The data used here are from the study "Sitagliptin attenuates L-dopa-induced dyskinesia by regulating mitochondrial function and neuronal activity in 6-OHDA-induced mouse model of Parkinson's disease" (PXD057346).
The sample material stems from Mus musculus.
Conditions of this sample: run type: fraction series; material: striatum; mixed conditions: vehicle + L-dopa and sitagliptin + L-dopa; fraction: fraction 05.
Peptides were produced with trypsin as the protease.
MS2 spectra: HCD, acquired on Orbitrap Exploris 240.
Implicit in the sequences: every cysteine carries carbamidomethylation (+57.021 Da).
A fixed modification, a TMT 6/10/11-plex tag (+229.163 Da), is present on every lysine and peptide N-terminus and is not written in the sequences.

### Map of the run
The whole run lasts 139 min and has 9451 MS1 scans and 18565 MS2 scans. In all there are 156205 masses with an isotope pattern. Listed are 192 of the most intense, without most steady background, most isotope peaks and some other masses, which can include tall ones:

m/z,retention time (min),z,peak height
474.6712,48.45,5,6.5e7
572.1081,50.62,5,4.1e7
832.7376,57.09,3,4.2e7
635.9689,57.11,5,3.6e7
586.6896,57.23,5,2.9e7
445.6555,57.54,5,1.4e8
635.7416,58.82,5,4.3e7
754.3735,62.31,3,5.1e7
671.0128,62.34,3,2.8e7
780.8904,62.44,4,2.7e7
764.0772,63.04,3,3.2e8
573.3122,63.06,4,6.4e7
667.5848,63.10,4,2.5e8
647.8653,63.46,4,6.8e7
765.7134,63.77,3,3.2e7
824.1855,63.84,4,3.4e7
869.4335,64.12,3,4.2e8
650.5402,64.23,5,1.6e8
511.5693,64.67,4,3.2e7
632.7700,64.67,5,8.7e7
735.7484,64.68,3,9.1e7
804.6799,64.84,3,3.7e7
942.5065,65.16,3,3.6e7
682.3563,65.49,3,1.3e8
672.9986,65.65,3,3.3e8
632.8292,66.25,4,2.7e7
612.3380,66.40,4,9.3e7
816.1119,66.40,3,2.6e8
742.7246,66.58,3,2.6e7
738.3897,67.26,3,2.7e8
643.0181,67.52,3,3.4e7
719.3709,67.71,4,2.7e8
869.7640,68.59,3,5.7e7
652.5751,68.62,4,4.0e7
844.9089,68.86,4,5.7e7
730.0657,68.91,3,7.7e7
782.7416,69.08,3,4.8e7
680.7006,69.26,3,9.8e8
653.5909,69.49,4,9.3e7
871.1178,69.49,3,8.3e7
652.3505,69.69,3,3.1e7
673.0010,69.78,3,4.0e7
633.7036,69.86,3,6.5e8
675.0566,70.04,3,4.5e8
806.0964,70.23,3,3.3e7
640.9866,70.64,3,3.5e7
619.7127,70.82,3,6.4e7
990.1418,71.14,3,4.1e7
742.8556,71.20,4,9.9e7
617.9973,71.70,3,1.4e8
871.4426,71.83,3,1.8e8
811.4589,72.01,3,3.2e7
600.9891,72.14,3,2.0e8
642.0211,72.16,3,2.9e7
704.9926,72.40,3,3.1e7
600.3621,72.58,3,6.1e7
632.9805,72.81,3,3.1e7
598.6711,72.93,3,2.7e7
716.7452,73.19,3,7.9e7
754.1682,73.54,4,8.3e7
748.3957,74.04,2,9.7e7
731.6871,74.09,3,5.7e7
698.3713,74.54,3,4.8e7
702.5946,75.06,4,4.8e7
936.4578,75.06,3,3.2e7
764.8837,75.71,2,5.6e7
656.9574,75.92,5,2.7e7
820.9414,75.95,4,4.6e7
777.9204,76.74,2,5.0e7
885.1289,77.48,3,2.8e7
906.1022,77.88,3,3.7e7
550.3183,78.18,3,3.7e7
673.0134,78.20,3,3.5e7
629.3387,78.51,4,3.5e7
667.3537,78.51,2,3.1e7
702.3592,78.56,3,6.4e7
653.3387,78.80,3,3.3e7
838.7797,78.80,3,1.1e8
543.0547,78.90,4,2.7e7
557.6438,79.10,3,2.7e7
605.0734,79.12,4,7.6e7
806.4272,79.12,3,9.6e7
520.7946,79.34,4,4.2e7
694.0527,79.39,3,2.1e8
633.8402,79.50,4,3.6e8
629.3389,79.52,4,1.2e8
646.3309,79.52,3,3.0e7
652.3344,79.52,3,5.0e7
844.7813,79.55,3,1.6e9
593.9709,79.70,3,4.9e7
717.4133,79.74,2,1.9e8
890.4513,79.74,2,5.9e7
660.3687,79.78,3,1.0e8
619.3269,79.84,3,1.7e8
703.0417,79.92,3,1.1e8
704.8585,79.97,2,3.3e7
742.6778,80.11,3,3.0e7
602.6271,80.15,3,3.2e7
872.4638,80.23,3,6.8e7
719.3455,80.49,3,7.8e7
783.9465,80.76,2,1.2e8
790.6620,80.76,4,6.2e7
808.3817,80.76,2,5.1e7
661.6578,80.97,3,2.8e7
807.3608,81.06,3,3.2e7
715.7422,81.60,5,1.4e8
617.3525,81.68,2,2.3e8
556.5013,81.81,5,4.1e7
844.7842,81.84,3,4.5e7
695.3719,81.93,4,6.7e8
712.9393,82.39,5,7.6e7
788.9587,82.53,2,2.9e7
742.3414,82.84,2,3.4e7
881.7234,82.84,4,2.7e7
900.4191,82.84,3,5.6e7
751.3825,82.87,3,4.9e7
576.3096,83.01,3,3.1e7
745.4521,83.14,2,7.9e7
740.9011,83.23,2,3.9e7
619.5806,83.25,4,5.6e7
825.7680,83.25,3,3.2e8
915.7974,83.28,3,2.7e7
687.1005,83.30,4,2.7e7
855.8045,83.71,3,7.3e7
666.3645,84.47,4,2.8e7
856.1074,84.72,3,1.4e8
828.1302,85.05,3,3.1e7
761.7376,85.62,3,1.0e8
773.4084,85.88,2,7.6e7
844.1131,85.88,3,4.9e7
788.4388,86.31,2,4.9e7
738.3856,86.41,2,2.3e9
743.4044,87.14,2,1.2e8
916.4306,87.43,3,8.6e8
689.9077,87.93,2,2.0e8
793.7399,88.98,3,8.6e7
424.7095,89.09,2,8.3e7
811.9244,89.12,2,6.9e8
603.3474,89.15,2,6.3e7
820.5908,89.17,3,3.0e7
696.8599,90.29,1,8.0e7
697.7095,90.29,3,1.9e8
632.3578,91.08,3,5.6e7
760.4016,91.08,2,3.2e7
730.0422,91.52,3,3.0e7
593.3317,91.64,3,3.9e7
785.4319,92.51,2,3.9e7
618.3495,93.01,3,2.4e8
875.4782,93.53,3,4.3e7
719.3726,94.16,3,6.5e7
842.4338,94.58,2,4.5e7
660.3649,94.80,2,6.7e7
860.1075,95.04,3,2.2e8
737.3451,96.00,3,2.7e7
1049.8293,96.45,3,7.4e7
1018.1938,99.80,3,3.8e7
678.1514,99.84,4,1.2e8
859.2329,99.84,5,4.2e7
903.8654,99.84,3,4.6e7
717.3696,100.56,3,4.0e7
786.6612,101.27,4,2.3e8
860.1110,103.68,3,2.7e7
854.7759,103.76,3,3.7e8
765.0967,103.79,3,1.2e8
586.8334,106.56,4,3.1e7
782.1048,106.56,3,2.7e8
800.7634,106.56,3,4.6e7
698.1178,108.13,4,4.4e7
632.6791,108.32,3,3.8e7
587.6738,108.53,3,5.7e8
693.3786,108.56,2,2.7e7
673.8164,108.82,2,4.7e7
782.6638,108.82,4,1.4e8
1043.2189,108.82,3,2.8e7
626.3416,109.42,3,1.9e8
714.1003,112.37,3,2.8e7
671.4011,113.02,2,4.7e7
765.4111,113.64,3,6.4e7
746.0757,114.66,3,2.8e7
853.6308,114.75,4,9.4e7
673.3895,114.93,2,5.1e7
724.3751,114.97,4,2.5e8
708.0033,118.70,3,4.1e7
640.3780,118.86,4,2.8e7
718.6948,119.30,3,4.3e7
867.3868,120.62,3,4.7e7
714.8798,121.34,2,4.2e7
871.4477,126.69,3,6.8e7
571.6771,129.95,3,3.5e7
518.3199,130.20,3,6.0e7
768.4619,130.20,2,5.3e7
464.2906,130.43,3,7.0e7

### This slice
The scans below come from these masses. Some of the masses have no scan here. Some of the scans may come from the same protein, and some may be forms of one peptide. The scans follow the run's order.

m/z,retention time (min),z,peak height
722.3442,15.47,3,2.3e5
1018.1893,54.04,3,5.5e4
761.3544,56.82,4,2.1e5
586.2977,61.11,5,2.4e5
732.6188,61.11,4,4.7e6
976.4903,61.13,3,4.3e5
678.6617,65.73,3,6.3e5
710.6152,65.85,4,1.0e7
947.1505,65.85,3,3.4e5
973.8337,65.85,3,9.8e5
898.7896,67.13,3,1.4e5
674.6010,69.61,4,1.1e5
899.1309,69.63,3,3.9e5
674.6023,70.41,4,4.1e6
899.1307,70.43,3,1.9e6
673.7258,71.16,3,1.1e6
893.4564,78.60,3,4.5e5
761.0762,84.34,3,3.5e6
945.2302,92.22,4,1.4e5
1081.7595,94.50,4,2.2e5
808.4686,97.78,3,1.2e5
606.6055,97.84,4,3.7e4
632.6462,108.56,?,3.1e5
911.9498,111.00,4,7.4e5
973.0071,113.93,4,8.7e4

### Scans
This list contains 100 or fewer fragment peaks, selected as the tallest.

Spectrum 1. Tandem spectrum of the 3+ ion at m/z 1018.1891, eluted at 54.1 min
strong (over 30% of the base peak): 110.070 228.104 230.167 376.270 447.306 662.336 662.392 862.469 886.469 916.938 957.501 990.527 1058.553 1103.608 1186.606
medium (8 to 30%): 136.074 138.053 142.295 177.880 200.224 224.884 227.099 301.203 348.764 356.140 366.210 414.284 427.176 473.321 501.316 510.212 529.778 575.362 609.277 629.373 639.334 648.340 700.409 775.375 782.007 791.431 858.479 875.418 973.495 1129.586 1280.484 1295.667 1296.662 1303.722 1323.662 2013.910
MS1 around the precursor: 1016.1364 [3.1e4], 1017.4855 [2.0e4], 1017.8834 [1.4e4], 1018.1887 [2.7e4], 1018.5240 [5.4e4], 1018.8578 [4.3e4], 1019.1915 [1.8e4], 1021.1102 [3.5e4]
Peptide: ALSQAGEATAGHPEEATVIQAESQAK
Confidence: 99%
Also possible: -
Protein: A-kinase anchor protein 5 (Akap5, D3YVF0)
Peak labels:
110.07 → imm. H
227.10 → internal PE
230.17 → intact tag
301.20 → b1
356.14 → internal PEE
376.27 → y1
414.28 → b2
427.18 → internal PEEA
447.31 → y2
473.32 → a3
501.32 → b3
575.36 → y3
629.37 → b4
662.34 → b12^2+
662.39 → y4
700.41 → b5
775.38 → b14^2+
791.43 → y5
858.48 → a7
862.47 → y6
875.42 → b16^2+
886.47 → b7
916.94 → b17-H2O^2+
957.50 → b8
973.50 → y7-NH3
990.53 → y7
1058.55 → b9
1103.61 → y8
1129.59 → b10
1186.61 → b11
1295.67 → a12
1296.66 → a12 M+1
1303.72 → y10
1323.66 → b12

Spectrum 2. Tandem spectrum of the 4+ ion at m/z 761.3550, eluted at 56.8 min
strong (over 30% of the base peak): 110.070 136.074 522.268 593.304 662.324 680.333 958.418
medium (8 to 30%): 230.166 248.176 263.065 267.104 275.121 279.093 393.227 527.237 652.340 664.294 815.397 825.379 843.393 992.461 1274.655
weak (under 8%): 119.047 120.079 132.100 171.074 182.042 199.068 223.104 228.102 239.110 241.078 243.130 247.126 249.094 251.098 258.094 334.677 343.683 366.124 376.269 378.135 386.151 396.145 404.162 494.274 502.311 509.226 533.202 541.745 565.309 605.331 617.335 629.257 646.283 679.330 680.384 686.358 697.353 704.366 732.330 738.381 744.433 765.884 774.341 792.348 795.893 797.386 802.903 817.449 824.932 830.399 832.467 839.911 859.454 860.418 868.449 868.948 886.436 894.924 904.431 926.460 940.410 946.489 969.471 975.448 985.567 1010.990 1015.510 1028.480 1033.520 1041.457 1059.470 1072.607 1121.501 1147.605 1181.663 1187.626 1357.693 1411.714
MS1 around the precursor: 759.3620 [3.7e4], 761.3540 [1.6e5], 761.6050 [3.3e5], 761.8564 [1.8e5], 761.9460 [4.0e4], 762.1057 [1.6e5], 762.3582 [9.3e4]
Peptide: YEASYDM(ox)SDSGKLESLQHHEEL
Confidence: 99%
Also possible: -
Protein: ATP-dependent 6-phosphofructokinase, platelet type (Pfkp, Q9WUA3)
Peak labels:
110.07 → imm. H
132.10 → y1
136.07 → imm. Y
223.10 → internal SY-CO
230.17 → intact tag
239.11 → internal HE-CO
243.13 → y2-H2O
247.13 → internal HH-CO
249.09 → internal HE-H2O
251.10 → internal SY
263.07 → internal DM(ox)
267.10 → internal HE
275.12 → internal HH
279.09 → internal YD
366.12 → internal SYD
378.14 → internal HEE-H2O
386.15 → internal HHE-H2O
393.23 → b1
396.15 → internal HEE
404.16 → internal HHE
494.27 → a2
502.31 → internal SGK
509.23 → y4-H2O
522.27 → b2
527.24 → y4
533.20 → internal HHEE
565.31 → a3
593.30 → b3
617.34 → internal DSGK
646.28 → y5-H2O
652.34 → a4
662.32 → b4-H2O
664.29 → y5
680.33 → b4
774.34 → y6-H2O
792.35 → y6
815.40 → a5
824.93 → y12^2+
825.38 → b5-H2O
843.39 → b5
868.45 → y13^2+
868.95 → y13^2+ M+1
940.41 → b6-H2O
958.42 → b6
969.47 → y15^2+
992.46 → y8
1041.46 → b7-CH4SO
1121.50 → y9

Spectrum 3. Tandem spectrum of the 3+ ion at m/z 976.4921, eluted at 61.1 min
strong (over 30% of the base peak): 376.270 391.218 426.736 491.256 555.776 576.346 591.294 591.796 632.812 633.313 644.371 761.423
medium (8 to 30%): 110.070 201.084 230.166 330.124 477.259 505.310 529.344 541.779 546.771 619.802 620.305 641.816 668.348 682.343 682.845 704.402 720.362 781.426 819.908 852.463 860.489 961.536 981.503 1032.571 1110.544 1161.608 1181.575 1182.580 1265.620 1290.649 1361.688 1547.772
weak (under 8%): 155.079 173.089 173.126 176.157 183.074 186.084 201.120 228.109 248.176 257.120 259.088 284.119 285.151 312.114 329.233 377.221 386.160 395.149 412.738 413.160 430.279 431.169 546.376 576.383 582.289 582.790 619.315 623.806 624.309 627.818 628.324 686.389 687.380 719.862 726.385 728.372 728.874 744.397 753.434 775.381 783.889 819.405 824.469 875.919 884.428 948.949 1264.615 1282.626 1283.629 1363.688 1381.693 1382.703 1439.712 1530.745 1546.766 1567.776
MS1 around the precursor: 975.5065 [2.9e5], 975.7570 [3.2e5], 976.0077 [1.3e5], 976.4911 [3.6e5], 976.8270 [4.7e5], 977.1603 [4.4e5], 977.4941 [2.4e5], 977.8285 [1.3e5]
Peptide: VTVDHAEEATVGQAEEATVGQAEK
Confidence: 99%
Also possible: -
Protein: A-kinase anchor protein 5 (Akap5, D3YVF0)
Peak labels:
110.07 → imm. H
155.08 → internal AT-H2O
173.09 → internal AT
173.13 → internal TV-CO
183.07 → internal AE-H2O
186.08 → internal GQ
201.08 → internal AE
201.12 → internal TV
230.17 → intact tag
257.12 → internal GQA
259.09 → internal EE
285.15 → internal VGQ
312.11 → internal AEE-H2O
329.23 → b1
330.12 → internal AEE
376.27 → y1
386.16 → internal GQAE
391.22 → b5^2+
426.74 → b6^2+
430.28 → b2
431.17 → internal EEAT
491.26 → b7^2+
505.31 → y2
529.34 → b3
546.77 → b8-H2O^2+
555.78 → b8^2+
576.35 → y3
582.29 → b9-H2O^2+
582.79 → b9-H2O^2+ M+1
591.29 → b9^2+
591.80 → b9^2+ M+1
632.81 → b10-H2O^2+
633.31 → b10-H2O^2+ M+1
641.82 → b10^2+
644.37 → b4
682.34 → b11-H2O^2+
682.85 → b11-H2O^2+ M+1
686.39 → y4-H2O
687.38 → y4-NH3
704.40 → y4
719.86 → b12^2+
744.40 → y5-NH3
753.43 → a5
761.42 → y5
775.38 → b13-NH3^2+
781.43 → b5
783.89 → b13^2+
819.41 → b14^2+
819.91 → b14^2+ M+1
824.47 → a6
852.46 → b6
860.49 → y6
961.54 → y7
981.50 → b7
1032.57 → y8
1110.54 → b8
1161.61 → y9
1181.58 → b9
1182.58 → b9 M+1
1264.62 → b10-H2O
1265.62 → b10-H2O M+1
1282.63 → b10
1283.63 → b10 M+1
1290.65 → y10
1361.69 → y11
1363.69 → b11-H2O
1381.69 → b11
1382.70 → b11 M+1
1546.77 → y13
1547.77 → y13 M+1

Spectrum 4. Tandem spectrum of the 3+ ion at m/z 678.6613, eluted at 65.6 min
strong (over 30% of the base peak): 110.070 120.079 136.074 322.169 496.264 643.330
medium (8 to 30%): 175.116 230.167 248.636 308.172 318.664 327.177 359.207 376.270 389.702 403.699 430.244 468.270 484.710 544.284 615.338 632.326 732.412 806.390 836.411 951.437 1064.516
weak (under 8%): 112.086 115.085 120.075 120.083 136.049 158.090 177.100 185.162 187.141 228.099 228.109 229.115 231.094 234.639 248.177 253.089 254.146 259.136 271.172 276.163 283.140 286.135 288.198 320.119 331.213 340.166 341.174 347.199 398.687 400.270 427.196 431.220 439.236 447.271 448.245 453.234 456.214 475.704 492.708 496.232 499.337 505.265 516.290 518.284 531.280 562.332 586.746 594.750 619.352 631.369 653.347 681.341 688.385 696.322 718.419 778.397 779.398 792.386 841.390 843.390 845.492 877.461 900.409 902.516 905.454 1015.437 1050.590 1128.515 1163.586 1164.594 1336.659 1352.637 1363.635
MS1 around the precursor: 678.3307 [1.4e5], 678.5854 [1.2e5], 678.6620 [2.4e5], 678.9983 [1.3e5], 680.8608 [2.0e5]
Peptide: EHFYVIDGFTM(ox)TATR selected as M+1
Confidence: 99%
Also possible: -
Protein: WD repeat and FYVE domain-containing protein 3 (Wdfy3, Q6VNB8)
Peak labels:
110.07 → imm. H
112.09 → imm. R-NH3
120.08 → imm. F
136.07 → imm. Y
158.09 → y1-NH3
175.12 → y1
229.12 → internal ID
230.17 → intact tag
248.64 → b2^2+
259.14 → y2-NH3
276.16 → y2
286.14 → internal IDG
320.12 → internal DGF
322.17 → b3^2+
331.21 → a1
347.20 → y3
359.21 → b1
403.70 → b4^2+
431.22 → y4-NH3
448.25 → y4
453.23 → b5^2+
468.27 → a2
496.26 → b2
531.28 → y5-CH4SO
615.34 → a3
632.33 → y6-CH4SO
643.33 → b3
696.32 → y6
778.40 → a4
779.40 → y7-CH4SO
806.39 → b4
836.41 → y8-CH4SO
843.39 → y7
877.46 → a5
900.41 → y8
905.45 → b5
951.44 → y9-CH4SO
1015.44 → y9
1064.52 → y10-CH4SO
1128.52 → y10
1163.59 → y11-CH4SO
1164.59 → y11-CH4SO M+1

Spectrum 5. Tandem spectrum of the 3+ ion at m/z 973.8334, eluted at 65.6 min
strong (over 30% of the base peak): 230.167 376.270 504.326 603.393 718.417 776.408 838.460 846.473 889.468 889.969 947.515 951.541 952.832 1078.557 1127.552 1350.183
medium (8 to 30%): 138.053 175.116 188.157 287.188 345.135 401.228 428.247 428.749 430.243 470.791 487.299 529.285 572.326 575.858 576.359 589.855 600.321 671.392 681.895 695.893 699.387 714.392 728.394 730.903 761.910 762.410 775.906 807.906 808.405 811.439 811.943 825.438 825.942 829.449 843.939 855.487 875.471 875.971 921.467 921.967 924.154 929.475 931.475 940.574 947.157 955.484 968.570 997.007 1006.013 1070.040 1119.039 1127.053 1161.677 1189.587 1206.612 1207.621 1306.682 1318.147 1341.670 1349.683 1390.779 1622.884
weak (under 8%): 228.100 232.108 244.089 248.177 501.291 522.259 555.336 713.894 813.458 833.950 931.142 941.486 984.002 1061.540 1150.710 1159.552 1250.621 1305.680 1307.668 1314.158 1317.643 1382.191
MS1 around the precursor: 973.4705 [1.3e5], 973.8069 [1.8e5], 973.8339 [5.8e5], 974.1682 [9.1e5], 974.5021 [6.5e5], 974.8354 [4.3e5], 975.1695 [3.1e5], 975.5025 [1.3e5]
Peptide: GNQAVRLPLM(ox)ECVQMTQDVQK
Confidence: 99%
Also possible: -
Protein: ATP-dependent 6-phosphofructokinase, platelet type (Pfkp, Q9WUA3)
Peak labels:
230.17 → intact tag
287.19 → b1
345.14 → internal TQD
376.27 → y1
401.23 → b2
428.25 → b6^2+
487.30 → y2-NH3
501.29 → a3
504.33 → y2
529.29 → b3
572.33 → a4
589.86 → b9^2+
600.32 → b4
603.39 → y3
671.39 → a5
699.39 → b5
718.42 → y4
807.91 → b12^2+
808.41 → b12^2+ M+1
829.45 → y5-NH3
838.46 → b6-NH3
846.47 → y5
855.49 → b6
921.47 → b14^2+
921.97 → b14^2+ M+1
940.57 → a7
947.52 → y6
951.54 → b7-NH3
968.57 → b7
1061.54 → y7-NH3
1078.56 → y7
1161.68 → b9-NH3
1189.59 → y8-NH3
1206.61 → y8
1207.62 → y8 M+1
1305.68 → y9
1306.68 → y9 M+1
1390.78 → b11-CH4SO

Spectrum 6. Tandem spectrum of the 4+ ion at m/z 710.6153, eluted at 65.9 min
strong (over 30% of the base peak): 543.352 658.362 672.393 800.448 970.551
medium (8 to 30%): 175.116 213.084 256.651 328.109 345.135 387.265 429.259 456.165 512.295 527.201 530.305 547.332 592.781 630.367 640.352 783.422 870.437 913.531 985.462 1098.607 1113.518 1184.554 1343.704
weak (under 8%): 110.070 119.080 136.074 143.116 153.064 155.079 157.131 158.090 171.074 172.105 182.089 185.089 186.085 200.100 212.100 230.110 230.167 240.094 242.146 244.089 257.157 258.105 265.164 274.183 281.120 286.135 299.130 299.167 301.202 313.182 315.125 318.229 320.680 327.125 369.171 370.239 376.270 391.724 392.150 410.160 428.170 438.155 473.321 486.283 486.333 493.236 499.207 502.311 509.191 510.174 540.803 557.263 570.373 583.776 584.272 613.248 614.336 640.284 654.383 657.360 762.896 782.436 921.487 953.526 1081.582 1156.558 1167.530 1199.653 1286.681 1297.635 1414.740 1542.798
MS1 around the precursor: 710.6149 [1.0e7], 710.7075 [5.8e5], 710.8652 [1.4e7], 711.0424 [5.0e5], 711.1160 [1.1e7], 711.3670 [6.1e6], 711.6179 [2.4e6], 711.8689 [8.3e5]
Peptide: AQTQPDDQAIQAGSTQGLQEGVLVR
Confidence: 99%
Also possible: -
Protein: A-kinase anchor protein 5 (Akap5, D3YVF0)
Peak labels:
158.09 → y1-NH3
172.11 → internal QA-CO
175.12 → y1
185.09 → internal PD-CO
186.09 → internal QG
200.10 → internal QA
212.10 → internal QT-H2O
213.08 → internal PD
230.11 → internal QT
230.17 → intact tag
240.09 → internal QE-H2O
242.15 → internal IQ
244.09 → internal DQ
257.16 → y2-NH3
258.11 → internal QE
274.18 → y2
286.14 → internal EGV
299.17 → internal QGL
301.20 → b1
313.18 → internal QAI
315.13 → internal DQA
328.11 → internal PDD
370.24 → y3-NH3
387.27 → y3
391.72 → y7-H2O^2+
429.26 → b2
456.17 → internal QPDD
486.33 → y4
502.31 → a3
512.30 → b3-H2O
527.20 → internal PDDQA
530.31 → b3
540.80 → y10-H2O^2+
543.35 → y5
630.37 → a4
640.28 → internal PDDQAI
640.35 → b4-H2O
654.38 → y6-H2O
658.36 → b4
672.39 → y6
762.90 → y15-H2O^2+
782.44 → y7-H2O
783.42 → y7-NH3
800.45 → y7
870.44 → b6
913.53 → y8
953.53 → y9-NH3
970.55 → y9
985.46 → b7
1081.58 → y10-NH3
1098.61 → y10
1113.52 → b8
1156.56 → a9
1167.53 → b9-NH3
1184.55 → b9
1199.65 → y11
1286.68 → y12
1297.64 → b10
1343.70 → y13
1414.74 → y14
1542.80 → y15

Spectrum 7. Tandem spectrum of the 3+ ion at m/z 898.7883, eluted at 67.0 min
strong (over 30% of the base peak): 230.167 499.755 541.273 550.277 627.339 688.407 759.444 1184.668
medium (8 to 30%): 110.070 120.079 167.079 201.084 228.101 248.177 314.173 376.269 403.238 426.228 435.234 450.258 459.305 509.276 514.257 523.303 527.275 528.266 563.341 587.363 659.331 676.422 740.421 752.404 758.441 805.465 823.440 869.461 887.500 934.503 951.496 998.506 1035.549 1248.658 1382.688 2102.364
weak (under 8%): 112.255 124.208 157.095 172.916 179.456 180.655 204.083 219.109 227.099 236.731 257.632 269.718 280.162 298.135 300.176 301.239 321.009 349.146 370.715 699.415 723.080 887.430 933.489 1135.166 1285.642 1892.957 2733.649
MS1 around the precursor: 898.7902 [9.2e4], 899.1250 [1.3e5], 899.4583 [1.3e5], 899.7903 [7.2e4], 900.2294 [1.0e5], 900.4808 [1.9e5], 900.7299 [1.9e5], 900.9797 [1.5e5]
Peptide: M(ox)HILEETFAEPSLQATQM(ox)K
Confidence: 99%
Also possible: -
Protein: Myocardin-related transcription factor B (Mrtfb, P59759)
Peak labels:
110.07 → imm. H
120.08 → imm. F
201.08 → internal AE
219.11 → internal FA
227.10 → internal EP
230.17 → intact tag
257.63 → b2^2+
298.14 → internal AEP
314.17 → b3^2+
370.72 → b4^2+
376.27 → y1
426.23 → b5-H2O^2+
435.23 → b5^2+
450.26 → b2-CH4SO
459.31 → y2-CH4SO
499.76 → b6^2+
514.26 → b2
523.30 → y2
541.27 → b7-H2O^2+
550.28 → b7^2+
563.34 → b3-CH4SO
587.36 → y3-CH4SO
627.34 → b3
659.33 → b9^2+
676.42 → b4-CH4SO
688.41 → y4-CH4SO
740.42 → b4
752.40 → y4
759.44 → y5-CH4SO
805.47 → b5-CH4SO
823.44 → y5
869.46 → b5
887.50 → y6-CH4SO
933.49 → y6-H2O
934.50 → b6-CH4SO
951.50 → y6
998.51 → b6
1035.55 → b7-CH4SO
1184.67 → y9-CH4SO
1248.66 → y9
1382.69 → b10-CH4SO

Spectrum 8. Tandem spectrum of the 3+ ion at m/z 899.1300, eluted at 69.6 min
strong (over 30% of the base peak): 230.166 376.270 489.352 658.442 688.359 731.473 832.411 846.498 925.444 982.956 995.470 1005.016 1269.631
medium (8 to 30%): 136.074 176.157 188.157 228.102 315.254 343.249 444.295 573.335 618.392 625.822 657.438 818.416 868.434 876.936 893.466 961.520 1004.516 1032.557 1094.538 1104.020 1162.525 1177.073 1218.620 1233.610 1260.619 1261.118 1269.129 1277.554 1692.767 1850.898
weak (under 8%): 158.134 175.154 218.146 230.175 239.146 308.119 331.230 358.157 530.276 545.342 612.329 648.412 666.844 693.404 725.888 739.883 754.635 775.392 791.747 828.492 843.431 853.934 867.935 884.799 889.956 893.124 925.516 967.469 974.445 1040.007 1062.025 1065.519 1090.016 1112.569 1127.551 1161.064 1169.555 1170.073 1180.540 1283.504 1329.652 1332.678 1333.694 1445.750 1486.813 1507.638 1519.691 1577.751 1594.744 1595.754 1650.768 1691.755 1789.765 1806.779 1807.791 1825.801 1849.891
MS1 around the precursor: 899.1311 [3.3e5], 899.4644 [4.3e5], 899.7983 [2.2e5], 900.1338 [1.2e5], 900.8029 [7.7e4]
Peptide: LTEDSGYVRVQGEADDLEIK
Confidence: 99%
Also possible: -
Protein: A-kinase anchor protein 5 (Akap5, D3YVF0)
Peak labels:
136.07 → imm. Y
230.17 → intact tag
308.12 → internal SGY
315.25 → a1
343.25 → b1
358.16 → internal DLE
376.27 → y1
444.30 → b2
489.35 → y2
545.34 → a3
573.34 → b3
618.39 → y3
625.82 → b9^2+
666.84 → b10-NH3^2+
688.36 → b4
731.47 → y4
775.39 → b5
828.49 → y5-H2O
832.41 → b6
846.50 → y5
867.94 → b14^2+
868.43 → b14^2+ M+1
893.12 → precursor-H2O^3+
893.47 → precursor-H2O^3+ M+1
925.44 → b15^2+
961.52 → y6
974.45 → b16-NH3^2+
982.96 → b16^2+
995.47 → b7
1004.52 → y16^2+
1005.02 → y16^2+ M+1
1032.56 → y7
1062.03 → y17^2+
1094.54 → b8
1104.02 → b18^2+
1177.07 → y19^2+
1218.62 → y9
1233.61 → b9-NH3
1329.65 → y10-NH3
1332.68 → b10-NH3
1445.75 → y11
1849.89 → b15

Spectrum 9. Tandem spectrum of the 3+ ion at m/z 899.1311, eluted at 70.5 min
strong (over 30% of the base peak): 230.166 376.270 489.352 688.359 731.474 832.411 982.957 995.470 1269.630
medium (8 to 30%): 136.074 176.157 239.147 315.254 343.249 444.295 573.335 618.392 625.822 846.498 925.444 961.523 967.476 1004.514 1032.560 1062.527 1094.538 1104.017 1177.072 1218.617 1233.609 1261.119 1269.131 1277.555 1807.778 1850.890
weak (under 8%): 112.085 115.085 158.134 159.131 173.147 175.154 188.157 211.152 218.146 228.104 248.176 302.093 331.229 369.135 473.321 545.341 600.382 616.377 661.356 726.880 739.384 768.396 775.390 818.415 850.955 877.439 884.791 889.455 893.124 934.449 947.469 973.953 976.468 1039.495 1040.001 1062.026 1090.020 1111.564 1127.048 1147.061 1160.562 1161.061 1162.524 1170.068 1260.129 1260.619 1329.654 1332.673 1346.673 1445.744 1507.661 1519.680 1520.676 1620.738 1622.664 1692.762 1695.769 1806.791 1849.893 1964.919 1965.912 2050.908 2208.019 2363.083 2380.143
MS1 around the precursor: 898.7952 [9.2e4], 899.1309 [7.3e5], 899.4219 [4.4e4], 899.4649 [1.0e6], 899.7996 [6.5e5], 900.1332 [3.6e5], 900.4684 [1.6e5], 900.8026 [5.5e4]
The same precursor as scan 8. Shared peaks include scan 8's y5, y6, y7, y9, y11, y16^2+, y17^2+ and y19^2+.
Peptide: LTEDSGYVRVQGEADDLEIK
Confidence: 99%
Also possible: -
Protein: A-kinase anchor protein 5 (Akap5, D3YVF0)
Peak labels:
112.09 → imm. R-NH3
136.07 → imm. Y
230.17 → intact tag
302.09 → internal ADD
315.25 → a1
343.25 → b1
376.27 → y1
444.30 → b2
489.35 → y2
545.34 → a3
573.34 → b3
600.38 → y3-H2O
618.39 → y3
625.82 → b9^2+
688.36 → b4
731.47 → y4
739.38 → b11^2+
775.39 → b5
832.41 → b6
846.50 → y5
850.96 → y13^2+
893.12 → precursor-H2O^3+
925.44 → b15^2+
961.52 → y6
967.48 → a7
973.95 → b16-H2O^2+
982.96 → b16^2+
995.47 → b7
1004.51 → y16^2+
1032.56 → y7
1039.50 → b17^2+
1040.00 → b17^2+ M+1
1062.03 → y17^2+
1062.53 → y17^2+ M+1
1094.54 → b8
1104.02 → b18^2+
1160.56 → b19^2+
1161.06 → b19^2+ M+1
1177.07 → y19^2+
1218.62 → y9
1233.61 → b9-NH3
1329.65 → y10-NH3
1332.67 → b10-NH3
1346.67 → y10
1445.74 → y11
1849.89 → b15
1850.89 → b15 M+1
1964.92 → b16
1965.91 → b16 M+1

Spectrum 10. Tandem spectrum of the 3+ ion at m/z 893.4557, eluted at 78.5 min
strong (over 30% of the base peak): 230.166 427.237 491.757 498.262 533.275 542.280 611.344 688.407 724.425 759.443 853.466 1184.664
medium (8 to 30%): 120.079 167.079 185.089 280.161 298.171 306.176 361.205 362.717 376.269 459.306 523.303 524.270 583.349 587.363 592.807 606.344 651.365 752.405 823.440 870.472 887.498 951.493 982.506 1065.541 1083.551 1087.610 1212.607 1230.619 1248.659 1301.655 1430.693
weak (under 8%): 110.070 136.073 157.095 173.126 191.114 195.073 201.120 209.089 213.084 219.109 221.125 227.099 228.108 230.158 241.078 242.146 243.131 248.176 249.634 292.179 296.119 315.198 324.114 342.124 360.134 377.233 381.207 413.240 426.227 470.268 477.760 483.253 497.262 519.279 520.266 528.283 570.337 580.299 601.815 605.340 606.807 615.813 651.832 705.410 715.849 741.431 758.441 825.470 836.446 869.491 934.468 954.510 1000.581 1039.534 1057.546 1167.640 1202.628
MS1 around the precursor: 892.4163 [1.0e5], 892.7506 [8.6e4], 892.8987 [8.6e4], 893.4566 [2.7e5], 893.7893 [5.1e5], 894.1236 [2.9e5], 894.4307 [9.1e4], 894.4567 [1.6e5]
Relative to scan 7, the neutral mass is about 16.00 Da lighter. The peaks in common include scan 7's y1, y2, y4, y5, y6 and y9. Shifted by that mass, divided by the ion's charge: that scan's b2 to 498.26, b2^2+ to 249.63, b3 to 611.34, b3^2+ to 306.18, b4 to 724.43.
Peptide: MHILEETFAEPSLQATQM(ox)K
Confidence: 99%
Also possible: -
Protein: Myocardin-related transcription factor B (Mrtfb, P59759)
Peak labels:
110.07 → imm. H
120.08 → imm. F
157.10 → internal PS-CO
167.08 → internal PS-H2O
173.13 → internal SL-CO
185.09 → internal PS
191.11 → internal FA-CO
201.12 → internal SL
209.09 → internal EP-H2O
219.11 → internal FA
227.10 → internal EP
230.17 → intact tag
242.15 → internal LQ
243.13 → internal LE
249.63 → b2^2+
280.16 → internal PSL-H2O
298.17 → internal PSL
306.18 → b3^2+
342.12 → internal EET-H2O
360.13 → internal EET
361.21 → b1
362.72 → b4^2+
376.27 → y1
426.23 → internal PSLQ
427.24 → b5^2+
459.31 → y2-CH4SO
470.27 → a2
491.76 → b6^2+
497.26 → internal PSLQA
498.26 → b2
523.30 → y2
533.28 → b7-H2O^2+
542.28 → b7^2+
583.35 → a3
587.36 → y3-CH4SO
606.81 → b8-H2O^2+
611.34 → b3
615.81 → b8^2+
651.37 → y3
688.41 → y4-CH4SO
715.85 → b10^2+
724.43 → b4
752.41 → y4
759.44 → y5-CH4SO
823.44 → y5
825.47 → a5
853.47 → b5
887.50 → y6-CH4SO
934.47 → y6-NH3
951.49 → y6
954.51 → a6
982.51 → b6
1000.58 → y7-CH4SO
1065.54 → b7-H2O
1083.55 → b7
1087.61 → y8-CH4SO
1184.66 → y9-CH4SO
1202.63 → a8
1212.61 → b8-H2O
1230.62 → b8
1248.66 → y9
1301.66 → b9
1430.69 → b10

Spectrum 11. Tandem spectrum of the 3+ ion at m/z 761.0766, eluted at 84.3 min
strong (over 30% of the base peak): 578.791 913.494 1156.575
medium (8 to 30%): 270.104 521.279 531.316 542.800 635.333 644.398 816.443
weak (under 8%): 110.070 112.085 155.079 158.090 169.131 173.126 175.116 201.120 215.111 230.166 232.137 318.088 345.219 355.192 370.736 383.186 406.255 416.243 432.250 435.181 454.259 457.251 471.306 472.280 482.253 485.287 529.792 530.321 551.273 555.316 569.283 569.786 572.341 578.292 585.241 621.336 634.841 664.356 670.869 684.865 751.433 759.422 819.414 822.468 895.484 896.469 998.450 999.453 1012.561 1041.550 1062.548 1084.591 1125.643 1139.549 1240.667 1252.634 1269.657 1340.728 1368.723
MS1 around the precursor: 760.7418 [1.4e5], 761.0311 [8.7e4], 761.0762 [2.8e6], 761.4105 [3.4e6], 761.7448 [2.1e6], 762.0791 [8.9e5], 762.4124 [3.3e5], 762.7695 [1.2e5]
Peptide: WRPVASDDIVPGDIVSIGR
Confidence: 99%
Also possible: -
Protein: Endoplasmic reticulum transmembrane helix translocase (Atp13a1, Q9EPE9)
Peak labels:
112.09 → imm. R-NH3
155.08 → internal PG
158.09 → y1-NH3
173.13 → internal SI-CO
175.12 → y1
201.12 → internal SI
215.11 → y2-NH3
230.17 → intact tag
232.14 → y2
270.10 → internal PGD
318.09 → internal SDD
345.22 → y3
355.19 → internal PVAS
383.19 → internal PGDI
416.24 → b1
432.25 → y4
457.25 → y9^2+
482.25 → internal PGDIV
521.28 → b7^2+
531.32 → y5
555.32 → b2-NH3
569.28 → internal PGDIVS
569.79 → b8-H2O^2+
572.34 → b2
578.79 → b8^2+
585.24 → internal PVASDD
635.33 → b9^2+
644.40 → y6
684.87 → b10^2+
751.43 → b4-NH3
759.42 → y7
816.44 → y8
819.41 → b13^2+
822.47 → b5-NH3
895.48 → y9-H2O
896.47 → y9-NH3
913.49 → y9
1012.56 → y10
1041.55 → b7
1125.64 → y11
1139.55 → b8-NH3
1156.58 → b8
1240.67 → y12
1252.63 → b9-NH3
1269.66 → b9
1340.73 → a10
1368.72 → b10

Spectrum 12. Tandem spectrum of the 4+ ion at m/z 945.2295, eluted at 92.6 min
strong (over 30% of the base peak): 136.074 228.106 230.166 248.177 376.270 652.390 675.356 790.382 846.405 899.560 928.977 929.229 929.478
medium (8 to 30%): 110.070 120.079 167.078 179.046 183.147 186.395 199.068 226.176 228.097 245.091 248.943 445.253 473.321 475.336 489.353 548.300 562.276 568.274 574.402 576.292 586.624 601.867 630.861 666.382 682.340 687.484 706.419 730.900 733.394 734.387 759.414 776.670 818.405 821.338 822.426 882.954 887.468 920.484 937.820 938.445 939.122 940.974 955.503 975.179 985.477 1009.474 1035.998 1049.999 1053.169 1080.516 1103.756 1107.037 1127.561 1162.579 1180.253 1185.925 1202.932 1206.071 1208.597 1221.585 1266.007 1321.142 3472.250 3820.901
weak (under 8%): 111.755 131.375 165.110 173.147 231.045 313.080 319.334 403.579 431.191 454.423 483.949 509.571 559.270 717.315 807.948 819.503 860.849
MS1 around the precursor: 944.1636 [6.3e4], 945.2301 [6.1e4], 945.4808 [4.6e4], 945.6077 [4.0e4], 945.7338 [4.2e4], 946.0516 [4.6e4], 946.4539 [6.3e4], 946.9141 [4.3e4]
Peptide: SQMVDLKAEGYCEELM(ox)DTFRPDIVVK selected as M+1
Confidence: 99%
Also possible: -
Protein: F-box only protein 6 (Fbxo6, Q9QZN4)
Peak labels:
120.08 → imm. F
136.07 → imm. Y
230.17 → intact tag
376.27 → y1
445.25 → b2
475.34 → y2
548.30 → a3
559.27 → b3-NH3
574.40 → y3
576.29 → b3
601.87 → y8^2+
630.86 → b7^2+
652.39 → y9^2+
666.38 → b8^2+
675.36 → b4
687.48 → y4
730.90 → b9^2+
759.41 → b10^2+
790.38 → b5
899.56 → y6
928.98 → precursor-CH4SO^4+
929.23 → precursor-CH4SO^4+ M+1
929.48 → precursor-CH4SO^4+ M+2
985.48 → b13^2+
1050.00 → b14^2+

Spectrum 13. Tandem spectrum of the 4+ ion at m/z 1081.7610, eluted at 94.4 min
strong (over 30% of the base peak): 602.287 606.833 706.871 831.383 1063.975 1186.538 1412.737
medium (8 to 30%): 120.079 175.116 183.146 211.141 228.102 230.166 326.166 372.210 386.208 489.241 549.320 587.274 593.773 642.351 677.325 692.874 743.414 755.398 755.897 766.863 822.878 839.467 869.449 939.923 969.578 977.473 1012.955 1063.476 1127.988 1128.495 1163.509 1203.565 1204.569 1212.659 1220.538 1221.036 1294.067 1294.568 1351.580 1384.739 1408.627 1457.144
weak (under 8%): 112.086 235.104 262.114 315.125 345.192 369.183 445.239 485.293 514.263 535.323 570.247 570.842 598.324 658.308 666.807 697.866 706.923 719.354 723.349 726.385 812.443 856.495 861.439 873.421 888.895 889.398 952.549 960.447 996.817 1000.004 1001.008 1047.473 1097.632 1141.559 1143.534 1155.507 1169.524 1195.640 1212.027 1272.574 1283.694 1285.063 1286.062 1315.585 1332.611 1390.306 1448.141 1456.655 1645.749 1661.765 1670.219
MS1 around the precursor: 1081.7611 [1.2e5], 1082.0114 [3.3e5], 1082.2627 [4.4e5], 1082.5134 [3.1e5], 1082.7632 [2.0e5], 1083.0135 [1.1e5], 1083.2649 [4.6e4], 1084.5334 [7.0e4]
Peptide: DRIELLQDAEPLDFNAETFTDESLEPESGRYQPGGR
Confidence: 99%
Also possible: -
Protein: G-protein coupled receptor-associated protein LMBRD2 (Lmbrd2, Q8C561)
Peak labels:
112.09 → imm. R-NH3
120.08 → imm. F
175.12 → y1
183.15 → internal PL-CO
211.14 → internal PL
230.17 → intact tag
262.11 → internal FN
315.13 → internal QDA
326.17 → internal PLD
345.19 → b1
369.18 → y4-NH3
372.21 → b4^2+
386.21 → y4
485.29 → b6^2+
489.24 → y9^2+
514.26 → y5
549.32 → b7^2+
587.27 → internal PLDFN
593.77 → y11-NH3^2+
598.32 → b8-NH3^2+
602.29 → y11^2+
606.83 → b8^2+
642.35 → b9^2+
658.31 → internal PLDFNA
666.81 → y12^2+
677.33 → y6
697.87 → b10-H2O^2+
706.87 → b10^2+
723.35 → y13^2+
726.39 → b4-NH3
743.41 → b4
755.40 → b11^2+
755.90 → b11^2+ M+1
766.86 → y14^2+
822.88 → y15-NH3^2+
831.38 → y15^2+
839.47 → b5-NH3
856.50 → b5
869.45 → b13^2+
873.42 → y8-NH3
888.90 → y16^2+
889.40 → y16^2+ M+1
952.55 → b6-NH3
960.45 → y9-NH3
969.58 → b6
977.47 → y9
1000.00 → b15^2+
1012.96 → y18^2+
1063.48 → y19^2+
1063.98 → y19^2+ M+1
1097.63 → b7
1127.99 → y20^2+
1128.50 → y20^2+ M+1
1141.56 → b18-H2O^2+
1163.51 → y21^2+
1186.54 → y11-NH3
1195.64 → b8-NH3
1203.57 → y11
1204.57 → y11 M+1
1212.03 → y22-NH3^2+
1212.66 → b8
1220.54 → y22^2+
1221.04 → y22^2+ M+1
1283.69 → b9
1285.06 → y23-H2O^2+
1294.07 → y23^2+
1294.57 → y23^2+ M+1
1315.59 → y12-NH3
1332.61 → y12
1351.58 → y24^2+
1384.74 → a10
1412.74 → b10
1448.14 → y26-NH3^2+
1456.66 → y26^2+
1661.77 → y15

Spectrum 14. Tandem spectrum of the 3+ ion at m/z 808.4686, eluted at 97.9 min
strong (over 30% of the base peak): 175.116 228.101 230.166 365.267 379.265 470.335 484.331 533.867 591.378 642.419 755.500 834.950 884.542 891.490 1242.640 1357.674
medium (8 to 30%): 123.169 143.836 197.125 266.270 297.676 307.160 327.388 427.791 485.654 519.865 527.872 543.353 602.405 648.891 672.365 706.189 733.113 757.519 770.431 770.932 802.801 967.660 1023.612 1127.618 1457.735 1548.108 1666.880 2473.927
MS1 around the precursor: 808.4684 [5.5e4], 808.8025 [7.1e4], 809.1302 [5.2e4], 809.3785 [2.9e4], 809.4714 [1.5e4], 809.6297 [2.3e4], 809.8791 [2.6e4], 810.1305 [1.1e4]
Peptide: GKLPIVN(deam)DQDELVAIIAR
Confidence: 99%
Also possible: -
Protein: Inosine-5'-monophosphate dehydrogenase 1 (Impdh1, P50096)
Peak labels:
175.12 → y1
230.17 → intact tag
379.27 → b3^2+
427.79 → b4^2+
484.33 → b5^2+
533.87 → b6^2+
543.35 → y5
591.38 → b7^2+
642.42 → y6
648.89 → b8^2+
755.50 → y7
757.52 → b3
770.43 → b10^2+
770.93 → b10^2+ M+1
834.95 → b11^2+
884.54 → y8
891.49 → b12^2+
967.66 → b5
1127.62 → y10
1242.64 → y11
1357.67 → y12
1666.88 → y15

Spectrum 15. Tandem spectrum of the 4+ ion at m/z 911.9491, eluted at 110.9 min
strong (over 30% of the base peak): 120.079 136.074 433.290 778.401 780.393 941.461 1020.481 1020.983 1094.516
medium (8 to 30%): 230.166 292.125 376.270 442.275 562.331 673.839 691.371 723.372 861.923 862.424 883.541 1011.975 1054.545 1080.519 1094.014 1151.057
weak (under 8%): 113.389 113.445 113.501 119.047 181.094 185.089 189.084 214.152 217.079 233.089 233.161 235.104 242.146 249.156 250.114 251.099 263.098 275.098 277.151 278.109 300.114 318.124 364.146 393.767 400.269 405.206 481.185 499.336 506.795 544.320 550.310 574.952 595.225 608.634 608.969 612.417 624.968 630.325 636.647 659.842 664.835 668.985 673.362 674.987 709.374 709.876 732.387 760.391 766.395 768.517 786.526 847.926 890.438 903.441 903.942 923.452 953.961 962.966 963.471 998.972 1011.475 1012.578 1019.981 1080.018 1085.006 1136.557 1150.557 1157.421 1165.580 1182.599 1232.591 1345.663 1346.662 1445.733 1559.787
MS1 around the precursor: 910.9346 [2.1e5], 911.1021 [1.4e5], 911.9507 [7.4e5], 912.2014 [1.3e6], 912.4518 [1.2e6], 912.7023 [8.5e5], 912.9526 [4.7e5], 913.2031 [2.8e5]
Peptide: GLVLRN(deam)ESCSVNYTTDFIYQLYSEEGK
Confidence: 99%
Also possible: -
Protein: ATP-dependent 6-phosphofructokinase, platelet type (Pfkp, Q9WUA3)
Peak labels:
120.08 → imm. F
136.07 → imm. Y
189.08 → internal ES-CO
214.15 → internal QL-CO
217.08 → internal ES
230.17 → intact tag
233.09 → internal YS-H2O
235.10 → internal DF-CO
242.15 → internal QL
249.16 → internal IY-CO
250.11 → internal NY-CO
251.10 → internal YS
263.10 → internal DF
277.15 → internal IY
278.11 → internal NY
292.13 → internal YQ
300.11 → internal TTD-H2O
318.12 → internal TTD
364.15 → internal TDF
376.27 → y1
400.27 → b2
405.21 → internal IYQ
433.29 → y2
442.28 → b6^2+
481.19 → internal YTTD
499.34 → b3
506.80 → b7^2+
544.32 → y3-H2O
550.31 → b8^2+
562.33 → y3
612.42 → b4
630.33 → b9^2+
664.84 → b10-H2O^2+
673.36 → y4-H2O
673.84 → b10^2+
691.37 → y4
723.37 → b11^2+
760.39 → y5-H2O
768.52 → b5
778.40 → y5
780.39 → b12^2+
861.92 → b13^2+
862.42 → b13^2+ M+1
883.54 → b6
903.44 → b14-H2O^2+
903.94 → b14-H2O^2+ M+1
923.45 → y6-H2O
941.46 → y6
953.96 → b15-H2O^2+
962.97 → b15^2+
963.47 → b15^2+ M+1
1011.48 → b16-H2O^2+
1011.98 → b16-NH3^2+
1012.58 → b7
1020.48 → b16^2+
1020.98 → b16^2+ M+1
1054.55 → y7
1085.01 → b17-H2O^2+
1094.01 → b17^2+
1094.52 → b17^2+ M+1
1150.56 → b18^2+
1151.06 → b18^2+ M+1
1165.58 → y8-NH3
1182.60 → y8
1345.66 → y9
1346.66 → b10
1445.73 → b11
1559.79 → b12

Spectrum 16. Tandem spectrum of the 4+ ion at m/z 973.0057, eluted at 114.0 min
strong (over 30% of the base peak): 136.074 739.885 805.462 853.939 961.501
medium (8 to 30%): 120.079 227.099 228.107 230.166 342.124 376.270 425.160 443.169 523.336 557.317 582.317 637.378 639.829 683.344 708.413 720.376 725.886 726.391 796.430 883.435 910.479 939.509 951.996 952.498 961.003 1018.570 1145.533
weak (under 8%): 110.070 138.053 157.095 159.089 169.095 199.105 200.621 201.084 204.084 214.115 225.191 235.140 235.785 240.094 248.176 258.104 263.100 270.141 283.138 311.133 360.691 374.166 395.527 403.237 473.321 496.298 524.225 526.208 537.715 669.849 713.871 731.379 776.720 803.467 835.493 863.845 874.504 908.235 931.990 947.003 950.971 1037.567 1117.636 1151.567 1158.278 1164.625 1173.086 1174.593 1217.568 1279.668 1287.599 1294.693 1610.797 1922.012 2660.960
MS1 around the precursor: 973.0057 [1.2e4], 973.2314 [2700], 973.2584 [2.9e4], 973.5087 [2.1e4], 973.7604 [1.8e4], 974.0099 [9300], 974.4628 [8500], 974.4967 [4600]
Peptide: KGEFAGDDSLLDLTPEDTVFYVGGVPANFK
Confidence: 99%
Also possible: -
Protein: Laminin subunit alpha-4 (Lama4, P97927)
Peak labels:
120.08 → imm. F
136.07 → imm. Y
157.10 → internal VG
169.10 → internal PA
199.11 → internal TP
214.12 → internal VGG
227.10 → internal PE
230.17 → intact tag
283.14 → internal PAN
311.13 → internal FY
342.12 → internal PED
376.27 → y1
403.24 → y5^2+
443.17 → internal TPED
496.30 → b5^2+
523.34 → y2
582.32 → b7^2+
637.38 → y3
639.83 → b8^2+
683.34 → b9^2+
708.41 → y4
731.38 → b10-NH3^2+
739.89 → b10^2+
796.43 → b11^2+
805.46 → y5
853.94 → b12^2+
910.48 → b13^2+
952.00 → b14-H2O^2+
952.50 → b14-NH3^2+
961.00 → b14^2+
961.50 → b14^2+ M+1
1018.57 → y8
1117.64 → y9
1173.09 → b18-H2O^2+

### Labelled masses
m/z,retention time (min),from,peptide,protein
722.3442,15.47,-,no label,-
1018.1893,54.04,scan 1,ALSQAGEATAGHPEEATVIQAESQAK,Akap5
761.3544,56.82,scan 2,YEASYDM(ox)SDSGKLESLQHHEEL,Pfkp
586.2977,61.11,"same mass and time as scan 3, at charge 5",VTVDHAEEATVGQAEEATVGQAEK,Akap5
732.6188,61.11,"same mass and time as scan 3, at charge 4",VTVDHAEEATVGQAEEATVGQAEK,Akap5
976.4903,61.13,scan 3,VTVDHAEEATVGQAEEATVGQAEK,Akap5
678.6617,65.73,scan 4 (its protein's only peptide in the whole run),EHFYVIDGFTM(ox)TATR selected as M+1,Wdfy3 (rests on one peptide)
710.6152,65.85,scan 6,AQTQPDDQAIQAGSTQGLQEGVLVR,Akap5
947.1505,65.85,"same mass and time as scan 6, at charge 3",AQTQPDDQAIQAGSTQGLQEGVLVR,Akap5
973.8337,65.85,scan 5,GNQAVRLPLM(ox)ECVQMTQDVQK,Pfkp
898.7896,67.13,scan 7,M(ox)HILEETFAEPSLQATQM(ox)K,Mrtfb
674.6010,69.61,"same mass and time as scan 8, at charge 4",LTEDSGYVRVQGEADDLEIK,Akap5
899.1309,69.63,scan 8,LTEDSGYVRVQGEADDLEIK,Akap5
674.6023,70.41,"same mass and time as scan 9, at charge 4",LTEDSGYVRVQGEADDLEIK,Akap5
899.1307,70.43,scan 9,LTEDSGYVRVQGEADDLEIK,Akap5
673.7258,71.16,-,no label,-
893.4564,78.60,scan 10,MHILEETFAEPSLQATQM(ox)K,Mrtfb
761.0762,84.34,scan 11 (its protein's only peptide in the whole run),WRPVASDDIVPGDIVSIGR,Atp13a1 (rests on one peptide)
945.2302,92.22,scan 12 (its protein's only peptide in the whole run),SQMVDLKAEGYCEELM(ox)DTFRPDIVVK selected as M+1,Fbxo6 (rests on one peptide)
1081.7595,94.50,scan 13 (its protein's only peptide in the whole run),DRIELLQDAEPLDFNAETFTDESLEPESGRYQPGGR,Lmbrd2 (rests on one peptide)
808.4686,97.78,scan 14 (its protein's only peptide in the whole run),GKLPIVN(deam)DQDELVAIIAR,Impdh1 (rests on one peptide)
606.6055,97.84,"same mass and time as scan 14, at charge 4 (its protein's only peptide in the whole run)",GKLPIVN(deam)DQDELVAIIAR,Impdh1 (rests on one peptide)
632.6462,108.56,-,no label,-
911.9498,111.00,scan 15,GLVLRN(deam)ESCSVNYTTDFIYQLYSEEGK,Pfkp
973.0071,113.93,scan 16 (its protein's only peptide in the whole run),KGEFAGDDSLLDLTPEDTVFYVGGVPANFK,Lama4 (rests on one peptide)

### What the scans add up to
- Scans 1, 3, 6, 8 and 9: 4 peptides of A-kinase anchor protein 5 (Akap5, D3YVF0). These scans cover residues 138-182, 319-344 and 539-562 of its 745 residues.
- Scans 2, 5 and 15: 3 peptides of ATP-dependent 6-phosphofructokinase, platelet type (Pfkp, Q9WUA3). These scans cover residues 348-368, 632-658 and 763-784 of its 784 residues.